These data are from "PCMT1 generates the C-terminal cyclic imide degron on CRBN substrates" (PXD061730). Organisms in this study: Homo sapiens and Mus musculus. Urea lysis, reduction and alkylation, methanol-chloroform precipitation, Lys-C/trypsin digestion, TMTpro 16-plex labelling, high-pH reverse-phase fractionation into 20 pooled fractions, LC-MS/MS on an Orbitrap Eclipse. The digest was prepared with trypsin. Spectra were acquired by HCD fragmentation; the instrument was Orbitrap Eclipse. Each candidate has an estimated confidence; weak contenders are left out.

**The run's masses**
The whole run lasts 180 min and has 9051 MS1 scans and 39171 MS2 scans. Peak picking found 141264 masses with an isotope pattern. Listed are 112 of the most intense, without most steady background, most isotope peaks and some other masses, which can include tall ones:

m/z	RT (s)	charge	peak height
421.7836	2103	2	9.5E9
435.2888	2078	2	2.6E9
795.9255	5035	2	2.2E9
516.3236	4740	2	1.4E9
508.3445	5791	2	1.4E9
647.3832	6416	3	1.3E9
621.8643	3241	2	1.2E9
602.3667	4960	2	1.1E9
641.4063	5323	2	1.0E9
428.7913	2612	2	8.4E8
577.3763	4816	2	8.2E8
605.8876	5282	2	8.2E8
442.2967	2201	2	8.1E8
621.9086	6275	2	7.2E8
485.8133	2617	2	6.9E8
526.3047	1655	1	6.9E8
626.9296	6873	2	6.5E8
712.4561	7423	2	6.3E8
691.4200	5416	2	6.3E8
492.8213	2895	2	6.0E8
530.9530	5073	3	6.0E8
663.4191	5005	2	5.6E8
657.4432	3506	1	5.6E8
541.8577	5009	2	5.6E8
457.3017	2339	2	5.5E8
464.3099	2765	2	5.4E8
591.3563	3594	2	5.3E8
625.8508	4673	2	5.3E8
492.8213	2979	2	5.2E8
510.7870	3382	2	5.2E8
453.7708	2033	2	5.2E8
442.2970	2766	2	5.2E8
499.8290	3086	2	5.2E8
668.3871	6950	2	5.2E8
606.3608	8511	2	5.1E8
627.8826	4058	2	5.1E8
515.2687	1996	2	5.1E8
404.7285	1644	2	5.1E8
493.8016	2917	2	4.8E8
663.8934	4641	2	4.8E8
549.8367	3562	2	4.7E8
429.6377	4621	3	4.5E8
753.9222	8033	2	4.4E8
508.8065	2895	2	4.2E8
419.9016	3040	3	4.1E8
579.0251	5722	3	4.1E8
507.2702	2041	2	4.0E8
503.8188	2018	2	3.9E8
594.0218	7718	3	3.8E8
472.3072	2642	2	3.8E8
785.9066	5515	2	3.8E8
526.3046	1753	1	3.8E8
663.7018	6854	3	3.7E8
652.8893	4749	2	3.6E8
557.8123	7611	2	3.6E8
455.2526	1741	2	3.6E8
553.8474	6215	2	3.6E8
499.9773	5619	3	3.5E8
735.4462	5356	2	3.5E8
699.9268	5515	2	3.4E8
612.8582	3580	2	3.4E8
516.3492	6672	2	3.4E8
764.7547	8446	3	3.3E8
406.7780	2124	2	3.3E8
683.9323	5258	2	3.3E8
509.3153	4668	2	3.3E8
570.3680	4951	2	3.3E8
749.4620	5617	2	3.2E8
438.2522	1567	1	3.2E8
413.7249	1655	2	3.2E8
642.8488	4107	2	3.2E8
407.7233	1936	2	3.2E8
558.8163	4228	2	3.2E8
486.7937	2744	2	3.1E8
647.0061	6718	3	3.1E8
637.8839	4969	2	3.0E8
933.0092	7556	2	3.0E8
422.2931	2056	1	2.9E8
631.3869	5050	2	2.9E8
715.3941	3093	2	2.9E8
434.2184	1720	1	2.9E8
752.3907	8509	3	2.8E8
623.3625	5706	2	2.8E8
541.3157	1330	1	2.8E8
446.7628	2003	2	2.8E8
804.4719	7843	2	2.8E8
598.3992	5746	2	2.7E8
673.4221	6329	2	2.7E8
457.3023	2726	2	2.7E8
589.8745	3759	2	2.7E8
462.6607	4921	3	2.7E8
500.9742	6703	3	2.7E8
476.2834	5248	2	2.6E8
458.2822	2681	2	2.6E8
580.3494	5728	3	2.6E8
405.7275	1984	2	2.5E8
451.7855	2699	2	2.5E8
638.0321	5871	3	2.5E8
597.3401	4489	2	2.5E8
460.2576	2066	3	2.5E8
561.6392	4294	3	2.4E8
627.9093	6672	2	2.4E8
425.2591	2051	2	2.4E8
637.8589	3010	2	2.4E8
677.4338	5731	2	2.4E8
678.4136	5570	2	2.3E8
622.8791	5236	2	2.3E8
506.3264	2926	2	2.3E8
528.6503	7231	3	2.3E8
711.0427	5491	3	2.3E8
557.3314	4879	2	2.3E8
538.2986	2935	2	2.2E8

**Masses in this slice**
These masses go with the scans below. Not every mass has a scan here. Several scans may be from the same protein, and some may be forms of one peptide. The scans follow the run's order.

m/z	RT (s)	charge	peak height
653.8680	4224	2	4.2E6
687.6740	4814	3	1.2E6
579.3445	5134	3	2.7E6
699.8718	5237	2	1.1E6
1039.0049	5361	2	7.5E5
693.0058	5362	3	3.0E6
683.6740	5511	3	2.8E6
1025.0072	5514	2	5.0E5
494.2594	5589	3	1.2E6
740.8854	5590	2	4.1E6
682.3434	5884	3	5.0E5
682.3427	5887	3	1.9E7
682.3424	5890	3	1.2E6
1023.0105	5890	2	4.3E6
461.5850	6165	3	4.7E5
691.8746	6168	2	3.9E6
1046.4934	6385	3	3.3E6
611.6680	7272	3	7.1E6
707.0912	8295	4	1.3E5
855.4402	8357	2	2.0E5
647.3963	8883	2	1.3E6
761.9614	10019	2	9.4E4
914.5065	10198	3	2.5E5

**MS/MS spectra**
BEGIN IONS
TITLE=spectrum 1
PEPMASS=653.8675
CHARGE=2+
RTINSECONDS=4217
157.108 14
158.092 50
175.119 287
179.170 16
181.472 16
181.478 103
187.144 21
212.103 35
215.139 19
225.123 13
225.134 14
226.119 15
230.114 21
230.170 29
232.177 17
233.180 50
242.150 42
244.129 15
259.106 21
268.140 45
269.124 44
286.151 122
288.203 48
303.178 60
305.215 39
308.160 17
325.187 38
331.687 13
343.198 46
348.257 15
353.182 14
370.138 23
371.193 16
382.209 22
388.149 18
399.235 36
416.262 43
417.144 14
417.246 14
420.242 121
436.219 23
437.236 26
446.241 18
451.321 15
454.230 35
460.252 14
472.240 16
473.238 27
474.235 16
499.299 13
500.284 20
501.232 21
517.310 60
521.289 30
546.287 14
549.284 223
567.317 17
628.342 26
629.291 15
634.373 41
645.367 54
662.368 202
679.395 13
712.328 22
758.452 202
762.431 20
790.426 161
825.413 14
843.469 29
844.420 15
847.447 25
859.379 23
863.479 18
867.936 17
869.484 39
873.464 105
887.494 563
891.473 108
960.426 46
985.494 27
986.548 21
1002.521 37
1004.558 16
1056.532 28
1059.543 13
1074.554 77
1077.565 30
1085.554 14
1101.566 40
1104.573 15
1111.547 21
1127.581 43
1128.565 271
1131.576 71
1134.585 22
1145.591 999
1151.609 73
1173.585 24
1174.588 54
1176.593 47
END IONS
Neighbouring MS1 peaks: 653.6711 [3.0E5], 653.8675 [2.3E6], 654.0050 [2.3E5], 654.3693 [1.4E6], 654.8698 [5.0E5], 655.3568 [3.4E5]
Likeliest peptide: (+304.21)-DEIQTIQR - 99%
Source protein: Myosin-10 (Myh10, Q5SV64)
Assigned peaks: 157.108 (y1-H2O); 158.092 (y1-NH3); 175.119 (y1); 187.144 (internal TI-CO); 212.103 (internal QT-H2O); 215.139 (internal TI); 230.114 (internal QT); 242.150 (internal IQ); 286.151 (y2-NH3); 303.178 (y2); 305.215 (cleaved tag); 325.187 (internal IQT-H2O); 343.198 (internal IQT); 353.182 (internal EIQ-H2O); 371.193 (internal EIQ); 399.235 (y3-NH3); 416.262 (y3); 420.242 (b1); 472.240 (internal EIQT); 499.299 (y4-H2O); 500.284 (y4-NH3); 517.310 (y4); 521.289 (a2); 549.284 (b2); 628.342 (y5-NH3); 634.373 (a3); 645.367 (y5); 662.368 (b3); 758.452 (y6); 762.431 (a4); 790.426 (b4); 863.479 (a5); 869.484 (y7-H2O); 873.464 (b5-H2O); 887.494 (y7); 891.473 (b5); 986.548 (b6-H2O); 1004.558 (b6)

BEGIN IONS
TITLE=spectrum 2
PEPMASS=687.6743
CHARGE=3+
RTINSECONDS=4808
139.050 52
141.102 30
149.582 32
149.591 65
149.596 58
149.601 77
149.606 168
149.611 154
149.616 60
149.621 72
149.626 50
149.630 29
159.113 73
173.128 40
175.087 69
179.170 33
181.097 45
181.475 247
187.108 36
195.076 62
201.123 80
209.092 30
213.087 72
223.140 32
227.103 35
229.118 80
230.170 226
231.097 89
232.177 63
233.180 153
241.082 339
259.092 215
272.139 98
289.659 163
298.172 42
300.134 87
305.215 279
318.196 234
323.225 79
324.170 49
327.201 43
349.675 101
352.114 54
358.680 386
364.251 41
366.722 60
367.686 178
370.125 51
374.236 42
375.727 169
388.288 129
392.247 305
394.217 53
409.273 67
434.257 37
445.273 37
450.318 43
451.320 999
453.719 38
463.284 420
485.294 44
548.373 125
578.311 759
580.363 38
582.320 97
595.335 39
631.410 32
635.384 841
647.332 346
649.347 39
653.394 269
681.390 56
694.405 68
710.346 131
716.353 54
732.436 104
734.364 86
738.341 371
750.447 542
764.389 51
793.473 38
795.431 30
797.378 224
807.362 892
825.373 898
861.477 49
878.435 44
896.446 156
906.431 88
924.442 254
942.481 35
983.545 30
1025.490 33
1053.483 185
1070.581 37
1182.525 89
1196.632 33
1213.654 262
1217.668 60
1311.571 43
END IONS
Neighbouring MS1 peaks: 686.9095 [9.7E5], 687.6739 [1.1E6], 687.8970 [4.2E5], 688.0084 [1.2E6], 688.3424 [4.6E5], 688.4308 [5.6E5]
Likeliest peptide: (+304.21)-SADC(+57.02)SVEEEPW(+15.99)K(+304.21) - 90%
Source protein: Excitatory amino acid transporter 2 (Slc1a2, P43006)
Assigned peaks: 159.113 (internal SV-CO); 187.108 (internal SV); 201.123 (internal VE-CO); 209.092 (internal EP-H2O); 227.103 (internal EP); 229.118 (internal VE); 231.097 (internal EE-CO); 241.082 (internal EE-H2O); 259.092 (internal EE); 272.139 (internal PW(+15.99)-CO); 300.134 (internal PW(+15.99)); 305.215 (cleaved tag); 327.201 (y2²⁺); 364.251 (a1); 375.727 (y3²⁺); 392.247 (b1); 445.273 (b2-H2O); 451.320 (y1); 463.284 (b2); 578.311 (b3); 635.384 (y2-H2O); 653.394 (y2); 710.346 (a4); 732.436 (y3-H2O); 738.341 (b4); 750.447 (y3); 797.378 (a5); 807.362 (b5-H2O); 825.373 (b5); 861.477 (y4-H2O); 896.446 (a6); 906.431 (b6-H2O); 924.442 (b6); 1025.490 (a7); 1053.483 (b7); 1182.525 (b8); 1311.571 (b9)

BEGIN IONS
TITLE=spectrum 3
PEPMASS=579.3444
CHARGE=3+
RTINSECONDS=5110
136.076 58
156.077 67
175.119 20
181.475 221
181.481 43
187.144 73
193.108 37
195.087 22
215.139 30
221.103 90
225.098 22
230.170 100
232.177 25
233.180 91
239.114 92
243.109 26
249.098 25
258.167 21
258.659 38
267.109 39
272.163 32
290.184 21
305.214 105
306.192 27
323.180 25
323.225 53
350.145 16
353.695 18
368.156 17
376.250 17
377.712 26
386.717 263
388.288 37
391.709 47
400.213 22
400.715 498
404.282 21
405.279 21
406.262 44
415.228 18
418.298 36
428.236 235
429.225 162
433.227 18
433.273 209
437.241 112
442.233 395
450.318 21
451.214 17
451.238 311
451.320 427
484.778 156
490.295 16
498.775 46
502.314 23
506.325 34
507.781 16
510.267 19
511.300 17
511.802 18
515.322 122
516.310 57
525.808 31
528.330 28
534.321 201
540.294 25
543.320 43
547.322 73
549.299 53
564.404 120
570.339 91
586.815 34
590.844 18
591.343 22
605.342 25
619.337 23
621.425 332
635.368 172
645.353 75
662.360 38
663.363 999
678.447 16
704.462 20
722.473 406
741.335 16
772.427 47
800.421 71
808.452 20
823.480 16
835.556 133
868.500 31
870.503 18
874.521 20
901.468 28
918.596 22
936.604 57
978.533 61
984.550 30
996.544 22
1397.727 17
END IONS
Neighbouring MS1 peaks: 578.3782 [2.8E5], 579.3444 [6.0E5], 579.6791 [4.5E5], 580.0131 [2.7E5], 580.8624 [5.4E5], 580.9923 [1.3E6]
Likeliest peptide: (+304.21)-QTEHTLTGLK(+304.21) - 99%
Source protein: Fibronectin type III and SPRY domain-containing protein 1 (Fsd1, Q7TPM6)
Assigned peaks: 187.144 (internal TL-CO); 215.139 (internal TL); 221.103 (internal HT-H2O); 239.114 (internal HT); 249.098 (internal EH-H2O); 267.109 (internal EH); 305.214 (cleaved tag); 350.145 (internal TEH-H2O); 368.156 (internal TEH); 391.709 (b4-H2O²⁺); 400.715 (b4²⁺); 405.279 (a1); 433.273 (b1); 442.233 (b5-H2O²⁺); 451.238 (b5²⁺); 451.320 (y1); 498.775 (b6-H2O²⁺); 506.325 (a2); 507.781 (b6²⁺); 516.310 (b2-H2O); 528.330 (y7-H2O²⁺); 534.321 (b2); 549.299 (b7-H2O²⁺); 564.404 (y2); 586.815 (b8²⁺); 621.425 (y3); 635.368 (a3); 645.353 (b3-H2O); 663.363 (b3); 704.462 (y4-H2O); 722.473 (y4); 772.427 (a4); 800.421 (b4); 835.556 (y5); 901.468 (b5); 918.596 (y6-H2O); 936.604 (y6); 996.544 (b6-H2O)

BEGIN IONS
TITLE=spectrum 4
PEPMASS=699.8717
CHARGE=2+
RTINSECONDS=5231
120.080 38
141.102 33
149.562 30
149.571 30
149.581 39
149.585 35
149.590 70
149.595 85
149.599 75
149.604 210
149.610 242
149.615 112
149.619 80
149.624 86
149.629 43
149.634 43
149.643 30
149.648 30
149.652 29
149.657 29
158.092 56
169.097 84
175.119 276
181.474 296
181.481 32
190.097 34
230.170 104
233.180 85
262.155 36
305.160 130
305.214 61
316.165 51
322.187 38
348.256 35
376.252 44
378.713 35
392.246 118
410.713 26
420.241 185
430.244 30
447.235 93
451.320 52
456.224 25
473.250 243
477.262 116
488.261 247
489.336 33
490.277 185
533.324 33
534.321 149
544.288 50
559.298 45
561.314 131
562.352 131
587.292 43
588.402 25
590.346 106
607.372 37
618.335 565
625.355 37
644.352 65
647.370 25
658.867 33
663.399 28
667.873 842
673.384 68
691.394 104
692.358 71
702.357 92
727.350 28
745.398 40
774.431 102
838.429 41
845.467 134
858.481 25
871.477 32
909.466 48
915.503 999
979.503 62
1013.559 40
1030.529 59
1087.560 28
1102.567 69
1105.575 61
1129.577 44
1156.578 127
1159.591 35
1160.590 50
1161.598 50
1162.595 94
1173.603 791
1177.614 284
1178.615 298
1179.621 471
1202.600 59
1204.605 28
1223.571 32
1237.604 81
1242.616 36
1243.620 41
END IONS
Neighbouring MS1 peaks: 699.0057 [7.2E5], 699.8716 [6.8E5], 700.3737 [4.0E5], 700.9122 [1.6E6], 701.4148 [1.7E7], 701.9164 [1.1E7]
Likeliest peptide: (+304.21)-DGITM(+15.99)APAFR - 99%
Source protein: Fibronectin type III and SPRY domain-containing protein 1 (Fsd1, Q7TPM6)
Assigned peaks: 120.080 (immonium F); 158.092 (y1-NH3); 175.119 (y1); 305.160 (y2-NH3); 305.214 (cleaved tag); 322.187 (y2); 392.246 (a1); 420.241 (b1); 473.250 (y4-NH3); 477.262 (b2); 490.277 (y4); 544.288 (y5-NH3); 561.314 (y5); 562.352 (a3); 590.346 (b3); 644.352 (y6-CH4SO); 663.399 (a4); 667.873 (prec-CH4SO²⁺); 673.384 (b4-H2O); 691.394 (b4); 745.398 (y7-CH4SO); 774.431 (b5-CH4SO); 838.429 (b5); 845.467 (b6-CH4SO); 858.481 (y8-CH4SO); 909.466 (b6); 915.503 (y9-CH4SO); 979.503 (y9); 1013.559 (b8-CH4SO)

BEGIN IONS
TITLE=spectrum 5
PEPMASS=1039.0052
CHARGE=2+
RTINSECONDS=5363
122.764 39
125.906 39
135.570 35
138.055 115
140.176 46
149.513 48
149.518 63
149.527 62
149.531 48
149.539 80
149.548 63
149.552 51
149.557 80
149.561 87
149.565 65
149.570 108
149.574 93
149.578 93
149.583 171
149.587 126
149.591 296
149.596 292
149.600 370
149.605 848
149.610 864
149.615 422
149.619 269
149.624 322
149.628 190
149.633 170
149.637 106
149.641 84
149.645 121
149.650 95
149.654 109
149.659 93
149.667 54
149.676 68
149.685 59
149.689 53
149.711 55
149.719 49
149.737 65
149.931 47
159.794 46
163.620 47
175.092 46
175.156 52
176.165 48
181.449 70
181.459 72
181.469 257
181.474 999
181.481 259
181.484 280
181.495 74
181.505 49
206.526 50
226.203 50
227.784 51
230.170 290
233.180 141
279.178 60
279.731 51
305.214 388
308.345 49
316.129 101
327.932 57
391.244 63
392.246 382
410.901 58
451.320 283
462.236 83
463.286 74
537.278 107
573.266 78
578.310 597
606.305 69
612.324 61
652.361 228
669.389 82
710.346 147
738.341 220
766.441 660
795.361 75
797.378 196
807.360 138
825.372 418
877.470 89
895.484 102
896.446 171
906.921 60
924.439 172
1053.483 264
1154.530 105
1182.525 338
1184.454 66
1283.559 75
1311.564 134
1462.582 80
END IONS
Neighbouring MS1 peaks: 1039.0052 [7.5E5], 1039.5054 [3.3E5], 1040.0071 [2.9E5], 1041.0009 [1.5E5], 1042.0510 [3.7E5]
Against scan 2, the neutral mass is about 15.99 Da heavier. Recurring here: that scan's b3, b4, b5, b6, b7, b8, b9 and y1. Shifted by that mass: scan 2's y2 to 669.389, y3 to 766.441.
Likeliest peptide: (+304.21)-SADC(+57.02)SVEEEPW(+31.99)K(+304.21) - 90%
Source protein: Excitatory amino acid transporter 2 (Slc1a2, P43006)
Assigned peaks: 305.214 (cleaved tag); 392.246 (b1); 451.320 (y1); 463.286 (b2); 578.310 (b3); 652.361 (y2-NH3); 669.389 (y2); 710.346 (a4); 738.341 (b4); 766.441 (y3); 797.378 (a5); 807.360 (b5-H2O); 825.372 (b5); 877.470 (y4-H2O); 895.484 (y4); 896.446 (a6); 924.439 (b6); 1053.483 (b7); 1154.530 (a8); 1182.525 (b8); 1311.564 (b9)

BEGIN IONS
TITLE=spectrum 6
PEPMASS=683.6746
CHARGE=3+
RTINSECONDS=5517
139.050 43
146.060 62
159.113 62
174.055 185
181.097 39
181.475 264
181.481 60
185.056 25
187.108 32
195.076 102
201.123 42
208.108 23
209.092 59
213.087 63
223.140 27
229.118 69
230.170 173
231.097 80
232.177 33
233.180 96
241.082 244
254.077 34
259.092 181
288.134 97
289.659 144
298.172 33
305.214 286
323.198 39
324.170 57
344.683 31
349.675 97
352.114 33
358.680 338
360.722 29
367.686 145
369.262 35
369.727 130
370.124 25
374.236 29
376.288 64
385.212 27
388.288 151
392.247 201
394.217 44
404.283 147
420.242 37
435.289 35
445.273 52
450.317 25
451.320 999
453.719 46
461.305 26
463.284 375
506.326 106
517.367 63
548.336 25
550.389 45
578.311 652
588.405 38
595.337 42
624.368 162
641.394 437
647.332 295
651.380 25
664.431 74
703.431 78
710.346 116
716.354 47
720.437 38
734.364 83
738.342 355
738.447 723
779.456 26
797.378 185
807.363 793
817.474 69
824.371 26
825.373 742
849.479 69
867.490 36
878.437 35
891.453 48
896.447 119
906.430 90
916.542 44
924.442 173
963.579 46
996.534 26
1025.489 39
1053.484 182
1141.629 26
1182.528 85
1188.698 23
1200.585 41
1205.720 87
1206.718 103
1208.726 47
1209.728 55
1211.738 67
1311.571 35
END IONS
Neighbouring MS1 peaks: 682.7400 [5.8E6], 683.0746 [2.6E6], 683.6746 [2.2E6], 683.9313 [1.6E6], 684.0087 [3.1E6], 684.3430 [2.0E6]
Against scan 2, this peptide measures about 12.00 Da lighter. Recurring here: scan 2's b3, b4, b5, b6, b7, b8, b9 and y1. Shifted by that mass, divided by the ion's charge: scan 2's y2 to 641.394, y3 to 738.447, y3²⁺ to 369.727.
Likeliest peptide: (+304.21)-SADC(+57.02)SVEEEPW(+3.99)K(+304.21) - 90%
Source protein: Excitatory amino acid transporter 2 (Slc1a2, P43006)
Assigned peaks: 159.113 (internal SV-CO); 187.108 (internal SV); 201.123 (internal VE-CO); 229.118 (internal VE); 231.097 (internal EE-CO); 241.082 (internal EE-H2O); 259.092 (internal EE); 288.134 (internal PW(+3.99)); 305.214 (cleaved tag); 369.727 (y3²⁺); 392.247 (b1); 435.289 (a2); 445.273 (b2-H2O); 451.320 (y1); 463.284 (b2); 578.311 (b3); 624.368 (y2-NH3); 641.394 (y2); 647.332 (y8-H2O²⁺); 710.346 (a4); 720.437 (y3-H2O); 738.342 (b4); 738.447 (y3); 797.378 (a5); 807.363 (b5-H2O); 825.373 (b5); 849.479 (y4-H2O); 867.490 (y4); 896.447 (a6); 906.430 (b6-H2O); 924.442 (b6); 996.534 (y5); 1025.489 (a7); 1053.484 (b7); 1182.528 (b8); 1311.571 (b9)

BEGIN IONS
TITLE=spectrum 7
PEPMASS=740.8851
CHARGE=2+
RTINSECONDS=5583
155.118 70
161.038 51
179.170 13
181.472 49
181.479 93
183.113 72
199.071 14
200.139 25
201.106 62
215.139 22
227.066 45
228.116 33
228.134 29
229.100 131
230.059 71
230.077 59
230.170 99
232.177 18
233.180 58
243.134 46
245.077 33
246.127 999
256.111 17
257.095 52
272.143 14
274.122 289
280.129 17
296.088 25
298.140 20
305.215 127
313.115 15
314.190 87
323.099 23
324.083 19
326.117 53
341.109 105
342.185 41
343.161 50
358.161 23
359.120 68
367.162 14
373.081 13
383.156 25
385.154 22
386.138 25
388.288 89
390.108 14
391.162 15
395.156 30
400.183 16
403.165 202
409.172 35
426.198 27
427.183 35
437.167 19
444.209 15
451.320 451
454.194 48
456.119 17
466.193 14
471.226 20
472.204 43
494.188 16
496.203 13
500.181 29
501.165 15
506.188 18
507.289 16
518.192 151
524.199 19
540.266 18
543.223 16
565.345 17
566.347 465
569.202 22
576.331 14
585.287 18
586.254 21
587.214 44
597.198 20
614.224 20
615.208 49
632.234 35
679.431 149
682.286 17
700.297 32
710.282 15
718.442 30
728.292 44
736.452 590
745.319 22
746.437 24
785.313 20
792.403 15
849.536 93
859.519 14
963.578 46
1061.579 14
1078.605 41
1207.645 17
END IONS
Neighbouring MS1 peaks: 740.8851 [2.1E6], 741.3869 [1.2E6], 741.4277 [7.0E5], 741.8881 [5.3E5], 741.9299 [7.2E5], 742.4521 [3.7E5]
Likeliest peptide: C(+57.02)LEDNLGIDK(+304.21) - 99%
Source protein: Excitatory amino acid transporter 2 (Slc1a2, P43006)
Assigned peaks: 200.139 (internal NL-CO); 215.139 (internal LE-CO); 227.066 (internal ED-H2O); 228.134 (internal NL); 230.077 (internal DN); 243.134 (internal LE); 245.077 (internal ED); 246.127 (a2); 256.111 (b2-H2O); 274.122 (b2); 305.215 (cleaved tag); 341.109 (internal EDN-H2O); 343.161 (internal DNL); 358.161 (internal LED); 359.120 (internal EDN); 385.154 (b3-H2O); 400.183 (internal DNLG); 403.165 (b3); 451.320 (y1); 472.204 (internal LEDN); 500.181 (b4-H2O); 518.192 (b4); 566.347 (y2); 614.224 (b5-H2O); 615.208 (b5-NH3); 632.234 (b5); 679.431 (y3); 718.442 (y4-H2O); 728.292 (b6-NH3); 736.452 (y4); 745.319 (b6); 785.313 (b7-NH3); 849.536 (y5); 963.578 (y6); 1061.579 (y7-NH3); 1078.605 (y7); 1207.645 (y8)

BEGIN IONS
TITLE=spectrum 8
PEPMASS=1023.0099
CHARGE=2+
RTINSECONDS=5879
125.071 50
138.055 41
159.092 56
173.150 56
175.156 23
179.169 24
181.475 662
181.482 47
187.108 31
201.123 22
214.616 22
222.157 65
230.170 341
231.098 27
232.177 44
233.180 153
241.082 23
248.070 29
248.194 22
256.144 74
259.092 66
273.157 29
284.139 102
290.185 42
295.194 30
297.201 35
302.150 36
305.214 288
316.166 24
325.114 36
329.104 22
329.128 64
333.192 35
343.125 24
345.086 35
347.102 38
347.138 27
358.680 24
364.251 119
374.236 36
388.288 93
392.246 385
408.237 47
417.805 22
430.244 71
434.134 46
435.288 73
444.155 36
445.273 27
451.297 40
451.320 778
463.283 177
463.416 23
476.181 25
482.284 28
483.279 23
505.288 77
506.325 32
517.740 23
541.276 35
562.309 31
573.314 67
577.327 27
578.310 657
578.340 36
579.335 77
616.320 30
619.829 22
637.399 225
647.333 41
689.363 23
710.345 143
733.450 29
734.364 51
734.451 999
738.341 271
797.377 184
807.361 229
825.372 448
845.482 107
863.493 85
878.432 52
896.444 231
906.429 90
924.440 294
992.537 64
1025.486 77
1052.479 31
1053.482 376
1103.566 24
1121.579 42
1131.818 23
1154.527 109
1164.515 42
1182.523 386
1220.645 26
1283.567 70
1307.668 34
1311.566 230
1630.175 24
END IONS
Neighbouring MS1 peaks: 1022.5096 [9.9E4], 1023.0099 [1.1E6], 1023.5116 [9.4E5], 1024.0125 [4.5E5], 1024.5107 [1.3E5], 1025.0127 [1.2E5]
Against scan 6, the neutral mass is about 4.00 Da lighter. Recurring here: that scan's b3, b4, b5, b6, b7, b8, b9 and y1. Shifted by that mass: scan 6's y2 to 637.399, y3 to 734.451, y4 to 863.493, y5 to 992.537.
Likeliest peptide: (+304.21)-SADC(+57.02)SVEEEPWK(+304.21) - 99%
Source protein: Excitatory amino acid transporter 2 (Slc1a2, P43006)
Assigned peaks: 159.092 (immonium W); 187.108 (internal SV); 231.098 (internal EE-CO); 241.082 (internal EE-H2O); 248.070 (internal C(+57.02)S); 256.144 (internal PW-CO); 259.092 (internal EE); 284.139 (internal PW); 305.214 (cleaved tag); 329.128 (internal C(+57.02)SV-H2O); 347.102 (internal ADC(+57.02)); 347.138 (internal C(+57.02)SV); 364.251 (a1); 392.246 (b1); 434.134 (internal ADC(+57.02)S); 435.288 (a2); 445.273 (b2-H2O); 451.320 (y1); 463.283 (b2); 476.181 (internal C(+57.02)SVE); 578.310 (b3); 637.399 (y2); 710.345 (a4); 734.364 (y9²⁺); 734.451 (y3); 738.341 (b4); 797.377 (a5); 807.361 (b5-H2O); 825.372 (b5); 845.482 (y4-H2O); 863.493 (y4); 896.444 (a6); 906.429 (b6-H2O); 924.440 (b6); 992.537 (y5); 1025.486 (a7); 1053.482 (b7); 1103.566 (y6-H2O); 1121.579 (y6); 1154.527 (a8); 1164.515 (b8-H2O); 1182.523 (b8); 1220.645 (y7); 1283.567 (a9); 1307.668 (y8); 1311.566 (b9)

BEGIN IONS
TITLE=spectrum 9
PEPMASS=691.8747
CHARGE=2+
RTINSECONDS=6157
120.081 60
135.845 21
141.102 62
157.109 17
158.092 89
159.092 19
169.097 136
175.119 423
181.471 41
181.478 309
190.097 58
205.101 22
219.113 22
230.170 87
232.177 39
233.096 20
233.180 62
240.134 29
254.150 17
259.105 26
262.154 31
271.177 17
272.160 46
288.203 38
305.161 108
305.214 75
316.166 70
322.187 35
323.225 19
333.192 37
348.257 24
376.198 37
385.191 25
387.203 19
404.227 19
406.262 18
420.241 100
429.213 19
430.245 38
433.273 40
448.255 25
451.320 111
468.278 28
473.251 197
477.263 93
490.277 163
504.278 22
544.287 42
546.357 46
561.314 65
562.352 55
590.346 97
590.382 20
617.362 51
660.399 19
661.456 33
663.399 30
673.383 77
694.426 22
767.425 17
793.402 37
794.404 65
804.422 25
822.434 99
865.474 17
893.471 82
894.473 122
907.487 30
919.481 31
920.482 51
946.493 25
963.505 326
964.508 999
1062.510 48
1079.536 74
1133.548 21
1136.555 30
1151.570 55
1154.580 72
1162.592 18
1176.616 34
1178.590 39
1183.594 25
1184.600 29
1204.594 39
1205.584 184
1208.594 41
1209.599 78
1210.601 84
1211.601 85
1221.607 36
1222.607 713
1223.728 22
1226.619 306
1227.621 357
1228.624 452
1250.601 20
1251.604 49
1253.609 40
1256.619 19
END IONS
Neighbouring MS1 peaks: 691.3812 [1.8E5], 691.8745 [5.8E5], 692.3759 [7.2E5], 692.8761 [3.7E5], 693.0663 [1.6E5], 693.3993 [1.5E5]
Compared with scan 4, this peptide measures about 15.99 Da lighter. Recurring here: scan 4's b1, b2, b3, y1, y2, y4 and y5. Moved by the same mass: scan 4's b5 to 822.434, b6 to 893.471, y9 to 963.505.
Likeliest peptide: (+304.21)-DGITMAPAFR - 99%
Source protein: Fibronectin type III and SPRY domain-containing protein 1 (Fsd1, Q7TPM6)
Assigned peaks: 120.081 (immonium F); 157.109 (y1-H2O); 158.092 (y1-NH3); 175.119 (y1); 240.134 (internal APA); 254.150 (internal GIT-H2O); 272.160 (internal GIT); 305.161 (y2-NH3); 305.214 (cleaved tag); 316.166 (internal PAF); 322.187 (y2); 376.198 (y3-NH3); 387.203 (internal APAF); 420.241 (b1); 473.251 (y4-NH3); 477.263 (b2); 490.277 (y4); 544.287 (y5-NH3); 561.314 (y5); 562.352 (a3); 590.346 (b3); 673.383 (b4-H2O); 793.402 (y7); 804.422 (b5-H2O); 822.434 (b5); 865.474 (a6); 893.471 (b6); 963.505 (y9)

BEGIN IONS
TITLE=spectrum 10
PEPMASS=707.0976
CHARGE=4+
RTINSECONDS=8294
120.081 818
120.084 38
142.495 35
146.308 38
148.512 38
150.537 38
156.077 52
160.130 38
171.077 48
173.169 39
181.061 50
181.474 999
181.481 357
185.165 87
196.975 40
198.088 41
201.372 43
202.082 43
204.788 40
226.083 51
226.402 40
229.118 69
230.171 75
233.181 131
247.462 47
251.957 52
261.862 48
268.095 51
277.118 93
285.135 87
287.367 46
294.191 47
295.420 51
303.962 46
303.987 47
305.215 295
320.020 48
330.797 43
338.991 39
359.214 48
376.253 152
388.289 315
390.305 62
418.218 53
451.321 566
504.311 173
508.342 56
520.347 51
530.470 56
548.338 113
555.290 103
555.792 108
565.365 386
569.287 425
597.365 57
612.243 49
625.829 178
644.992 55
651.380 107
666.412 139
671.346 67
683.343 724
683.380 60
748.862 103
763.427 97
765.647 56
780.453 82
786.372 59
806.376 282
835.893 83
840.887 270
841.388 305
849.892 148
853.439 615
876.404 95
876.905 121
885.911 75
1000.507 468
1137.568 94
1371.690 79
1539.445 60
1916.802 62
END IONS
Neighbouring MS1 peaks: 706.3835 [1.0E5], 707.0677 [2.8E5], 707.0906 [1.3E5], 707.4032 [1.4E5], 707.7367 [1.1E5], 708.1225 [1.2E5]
Likeliest peptide: (+304.21)-AQFSDFHIDMDSAFENTNK(+304.21) - 99%
Source protein: Round spermatid basic protein 1-like (Rsbn1l, D3Z0K6)
Assigned peaks: 120.081 (immonium F); 229.118 (internal ID); 277.118 (internal FE); 285.135 (internal FH); 305.215 (cleaved tag); 376.253 (b1); 451.321 (y1); 504.311 (b2); 548.338 (y2-NH3); 555.792 (y7-NH3²⁺); 565.365 (y2); 569.287 (b7²⁺); 625.829 (b8²⁺); 651.380 (b3); 666.412 (y3); 683.343 (b9²⁺); 748.862 (b10²⁺); 763.427 (y4-NH3); 780.453 (y4); 806.376 (b11²⁺); 840.887 (b12-H2O²⁺); 841.388 (b12-NH3²⁺); 849.892 (b12²⁺); 853.439 (b5); 876.404 (b13-H2O²⁺); 876.905 (b13-NH3²⁺); 1000.507 (b6); 1137.568 (b7)

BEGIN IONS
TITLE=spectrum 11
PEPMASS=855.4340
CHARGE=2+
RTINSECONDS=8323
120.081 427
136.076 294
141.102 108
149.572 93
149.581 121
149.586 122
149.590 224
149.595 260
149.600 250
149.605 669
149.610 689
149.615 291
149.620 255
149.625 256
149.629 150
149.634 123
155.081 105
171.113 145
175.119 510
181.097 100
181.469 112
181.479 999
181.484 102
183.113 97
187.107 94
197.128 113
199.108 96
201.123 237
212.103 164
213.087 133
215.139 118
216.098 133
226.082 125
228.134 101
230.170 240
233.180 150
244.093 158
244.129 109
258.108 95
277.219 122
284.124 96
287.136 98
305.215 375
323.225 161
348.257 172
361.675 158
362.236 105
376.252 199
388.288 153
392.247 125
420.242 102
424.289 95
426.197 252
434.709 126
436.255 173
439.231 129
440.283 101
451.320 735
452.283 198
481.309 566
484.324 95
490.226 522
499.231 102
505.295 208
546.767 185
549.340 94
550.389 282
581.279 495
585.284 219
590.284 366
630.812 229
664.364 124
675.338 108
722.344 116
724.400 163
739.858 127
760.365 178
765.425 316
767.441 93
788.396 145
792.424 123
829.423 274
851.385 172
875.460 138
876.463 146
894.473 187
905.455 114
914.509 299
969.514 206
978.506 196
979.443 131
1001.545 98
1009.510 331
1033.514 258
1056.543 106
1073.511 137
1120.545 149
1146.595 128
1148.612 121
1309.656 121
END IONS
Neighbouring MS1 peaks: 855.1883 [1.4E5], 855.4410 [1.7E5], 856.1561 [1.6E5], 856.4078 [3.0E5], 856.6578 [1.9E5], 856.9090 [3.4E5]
Likeliest peptide: no confident match

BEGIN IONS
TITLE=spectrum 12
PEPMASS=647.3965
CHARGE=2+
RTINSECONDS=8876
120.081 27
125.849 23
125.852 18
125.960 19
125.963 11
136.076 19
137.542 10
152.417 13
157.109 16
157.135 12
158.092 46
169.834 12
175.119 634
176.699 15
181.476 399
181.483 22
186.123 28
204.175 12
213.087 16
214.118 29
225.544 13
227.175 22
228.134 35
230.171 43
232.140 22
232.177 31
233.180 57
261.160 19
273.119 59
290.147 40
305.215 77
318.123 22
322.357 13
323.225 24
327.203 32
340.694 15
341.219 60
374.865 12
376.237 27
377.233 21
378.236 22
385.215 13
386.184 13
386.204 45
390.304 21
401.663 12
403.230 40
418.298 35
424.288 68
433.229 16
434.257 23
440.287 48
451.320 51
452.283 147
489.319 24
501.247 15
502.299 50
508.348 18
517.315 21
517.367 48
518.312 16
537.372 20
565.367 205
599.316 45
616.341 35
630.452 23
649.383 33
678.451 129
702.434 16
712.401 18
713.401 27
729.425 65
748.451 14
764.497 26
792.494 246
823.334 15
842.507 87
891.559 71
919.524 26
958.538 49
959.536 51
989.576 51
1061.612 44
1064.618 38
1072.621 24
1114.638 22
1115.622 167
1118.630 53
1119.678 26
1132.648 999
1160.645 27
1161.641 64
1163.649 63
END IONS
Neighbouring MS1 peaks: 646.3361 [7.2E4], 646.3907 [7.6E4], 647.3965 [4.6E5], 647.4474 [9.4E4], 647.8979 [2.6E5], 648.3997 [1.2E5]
Likeliest peptide: (+304.21)-FLLNVLDR - 99%
Source protein: LIM/homeobox protein Lhx1 (Lhx1, P63006) (or a close relative)
Assigned peaks: 120.081 (immonium F); 157.109 (y1-H2O); 158.092 (y1-NH3); 175.119 (y1); 273.119 (y2-NH3); 290.147 (y2); 305.215 (cleaved tag); 327.203 (internal LNV); 341.219 (internal LLN); 385.215 (y3-H2O); 386.204 (y3-NH3); 403.230 (y3); 424.288 (a1); 440.287 (internal LLNV); 452.283 (b1); 502.299 (y4); 537.372 (a2); 565.367 (b2); 599.316 (y5-NH3); 616.341 (y5); 678.451 (b3); 712.401 (y6-NH3); 729.425 (y6); 764.497 (a4); 792.494 (b4); 842.507 (y7); 891.559 (b5); 1119.678 (b7)

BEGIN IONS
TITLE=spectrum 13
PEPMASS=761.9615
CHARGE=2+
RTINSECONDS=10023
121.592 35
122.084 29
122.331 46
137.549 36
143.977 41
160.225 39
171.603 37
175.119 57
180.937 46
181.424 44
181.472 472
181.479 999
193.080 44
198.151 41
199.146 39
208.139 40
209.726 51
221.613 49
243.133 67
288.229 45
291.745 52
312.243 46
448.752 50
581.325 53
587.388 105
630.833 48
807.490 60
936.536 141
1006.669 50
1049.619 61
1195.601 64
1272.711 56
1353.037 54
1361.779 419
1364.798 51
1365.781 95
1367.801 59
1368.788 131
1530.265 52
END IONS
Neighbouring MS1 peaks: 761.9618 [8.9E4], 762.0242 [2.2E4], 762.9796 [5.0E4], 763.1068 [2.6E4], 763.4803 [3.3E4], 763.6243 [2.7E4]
Likeliest peptide: (+304.21)-EFLLELLVSR - 90%
Source protein: RNA helicase aquarius (Aqr, Q8CFQ3)
Assigned peaks: 175.119 (y1); 581.325 (b2); 587.388 (y5); 807.490 (b4); 936.536 (b5); 1049.619 (b6)

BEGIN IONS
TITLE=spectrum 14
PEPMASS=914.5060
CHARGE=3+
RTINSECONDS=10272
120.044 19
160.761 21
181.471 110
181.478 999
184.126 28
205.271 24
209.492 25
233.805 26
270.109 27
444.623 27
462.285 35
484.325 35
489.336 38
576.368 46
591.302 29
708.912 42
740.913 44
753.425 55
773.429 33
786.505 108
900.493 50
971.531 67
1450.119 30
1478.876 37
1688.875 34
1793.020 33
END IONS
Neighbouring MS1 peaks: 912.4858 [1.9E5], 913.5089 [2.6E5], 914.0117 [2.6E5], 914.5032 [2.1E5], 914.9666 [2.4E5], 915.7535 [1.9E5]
Likeliest peptide: (+304.21)-LASPIHPDVVM(+15.99)LIAFPGDILM(+15.99)R - 60%
Source protein: Excitatory amino acid transporter 2 (Slc1a2, P43006), if the peptide is right
Assigned peaks: 462.285 (b6²⁺); 484.325 (y4-CH4SO); 489.336 (b2); 576.368 (b3); 740.913 (b11²⁺); 753.425 (y7-CH4SO); 786.505 (b5); 900.493 (y8-CH4SO); 971.531 (y9-CH4SO)

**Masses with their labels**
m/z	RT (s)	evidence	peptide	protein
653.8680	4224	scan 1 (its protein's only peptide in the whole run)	(+304.21)-DEIQTIQR	Myh10 (rests on one peptide)
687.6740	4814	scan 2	(+304.21)-SADC(+57.02)SVEEEPW(+15.99)K(+304.21)	Slc1a2
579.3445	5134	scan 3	(+304.21)-QTEHTLTGLK(+304.21)	Fsd1
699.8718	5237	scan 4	(+304.21)-DGITM(+15.99)APAFR	Fsd1
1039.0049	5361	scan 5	(+304.21)-SADC(+57.02)SVEEEPW(+31.99)K(+304.21)	Slc1a2
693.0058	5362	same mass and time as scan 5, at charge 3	(+304.21)-SADC(+57.02)SVEEEPW(+31.99)K(+304.21)	Slc1a2
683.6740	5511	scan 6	(+304.21)-SADC(+57.02)SVEEEPW(+3.99)K(+304.21)	Slc1a2
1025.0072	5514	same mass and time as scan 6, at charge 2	(+304.21)-SADC(+57.02)SVEEEPW(+3.99)K(+304.21)	Slc1a2
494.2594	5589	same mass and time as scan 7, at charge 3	C(+57.02)LEDNLGIDK(+304.21)	Slc1a2
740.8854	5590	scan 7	C(+57.02)LEDNLGIDK(+304.21)	Slc1a2
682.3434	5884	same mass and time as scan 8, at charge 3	(+304.21)-SADC(+57.02)SVEEEPWK(+304.21)	Slc1a2
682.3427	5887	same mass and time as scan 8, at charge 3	(+304.21)-SADC(+57.02)SVEEEPWK(+304.21)	Slc1a2
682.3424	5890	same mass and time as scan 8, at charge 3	(+304.21)-SADC(+57.02)SVEEEPWK(+304.21)	Slc1a2
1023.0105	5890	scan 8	(+304.21)-SADC(+57.02)SVEEEPWK(+304.21)	Slc1a2
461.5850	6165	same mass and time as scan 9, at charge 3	(+304.21)-DGITMAPAFR	Fsd1
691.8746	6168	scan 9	(+304.21)-DGITMAPAFR	Fsd1
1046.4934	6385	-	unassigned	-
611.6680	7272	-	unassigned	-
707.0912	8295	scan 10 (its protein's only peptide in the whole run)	(+304.21)-AQFSDFHIDMDSAFENTNK(+304.21)	Rsbn1l (rests on one peptide)
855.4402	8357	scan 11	unassigned	-
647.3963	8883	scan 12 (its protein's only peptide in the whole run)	(+304.21)-FLLNVLDR	Lhx1 (or a close relative) (rests on one peptide)
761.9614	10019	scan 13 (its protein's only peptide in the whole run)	(+304.21)-EFLLELLVSR	Aqr (rests on one peptide)
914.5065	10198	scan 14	(+304.21)-LASPIHPDVVM(+15.99)LIAFPGDILM(+15.99)R (uncertain)	Slc1a2, if the peptide is right

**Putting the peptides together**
- Scans 2, 5, 6, 7 and 8: 2 peptides of Excitatory amino acid transporter 2 (Slc1a2, P43006). These scans cover residues 373-382 and 558-569 of its 572 residues. Scan 14 may belong here too.
- Scans 3, 4 and 9: 2 peptides of Fibronectin type III and SPRY domain-containing protein 1 (Fsd1, Q7TPM6). These scans cover residues 122-131 and 227-236 of its 496 residues.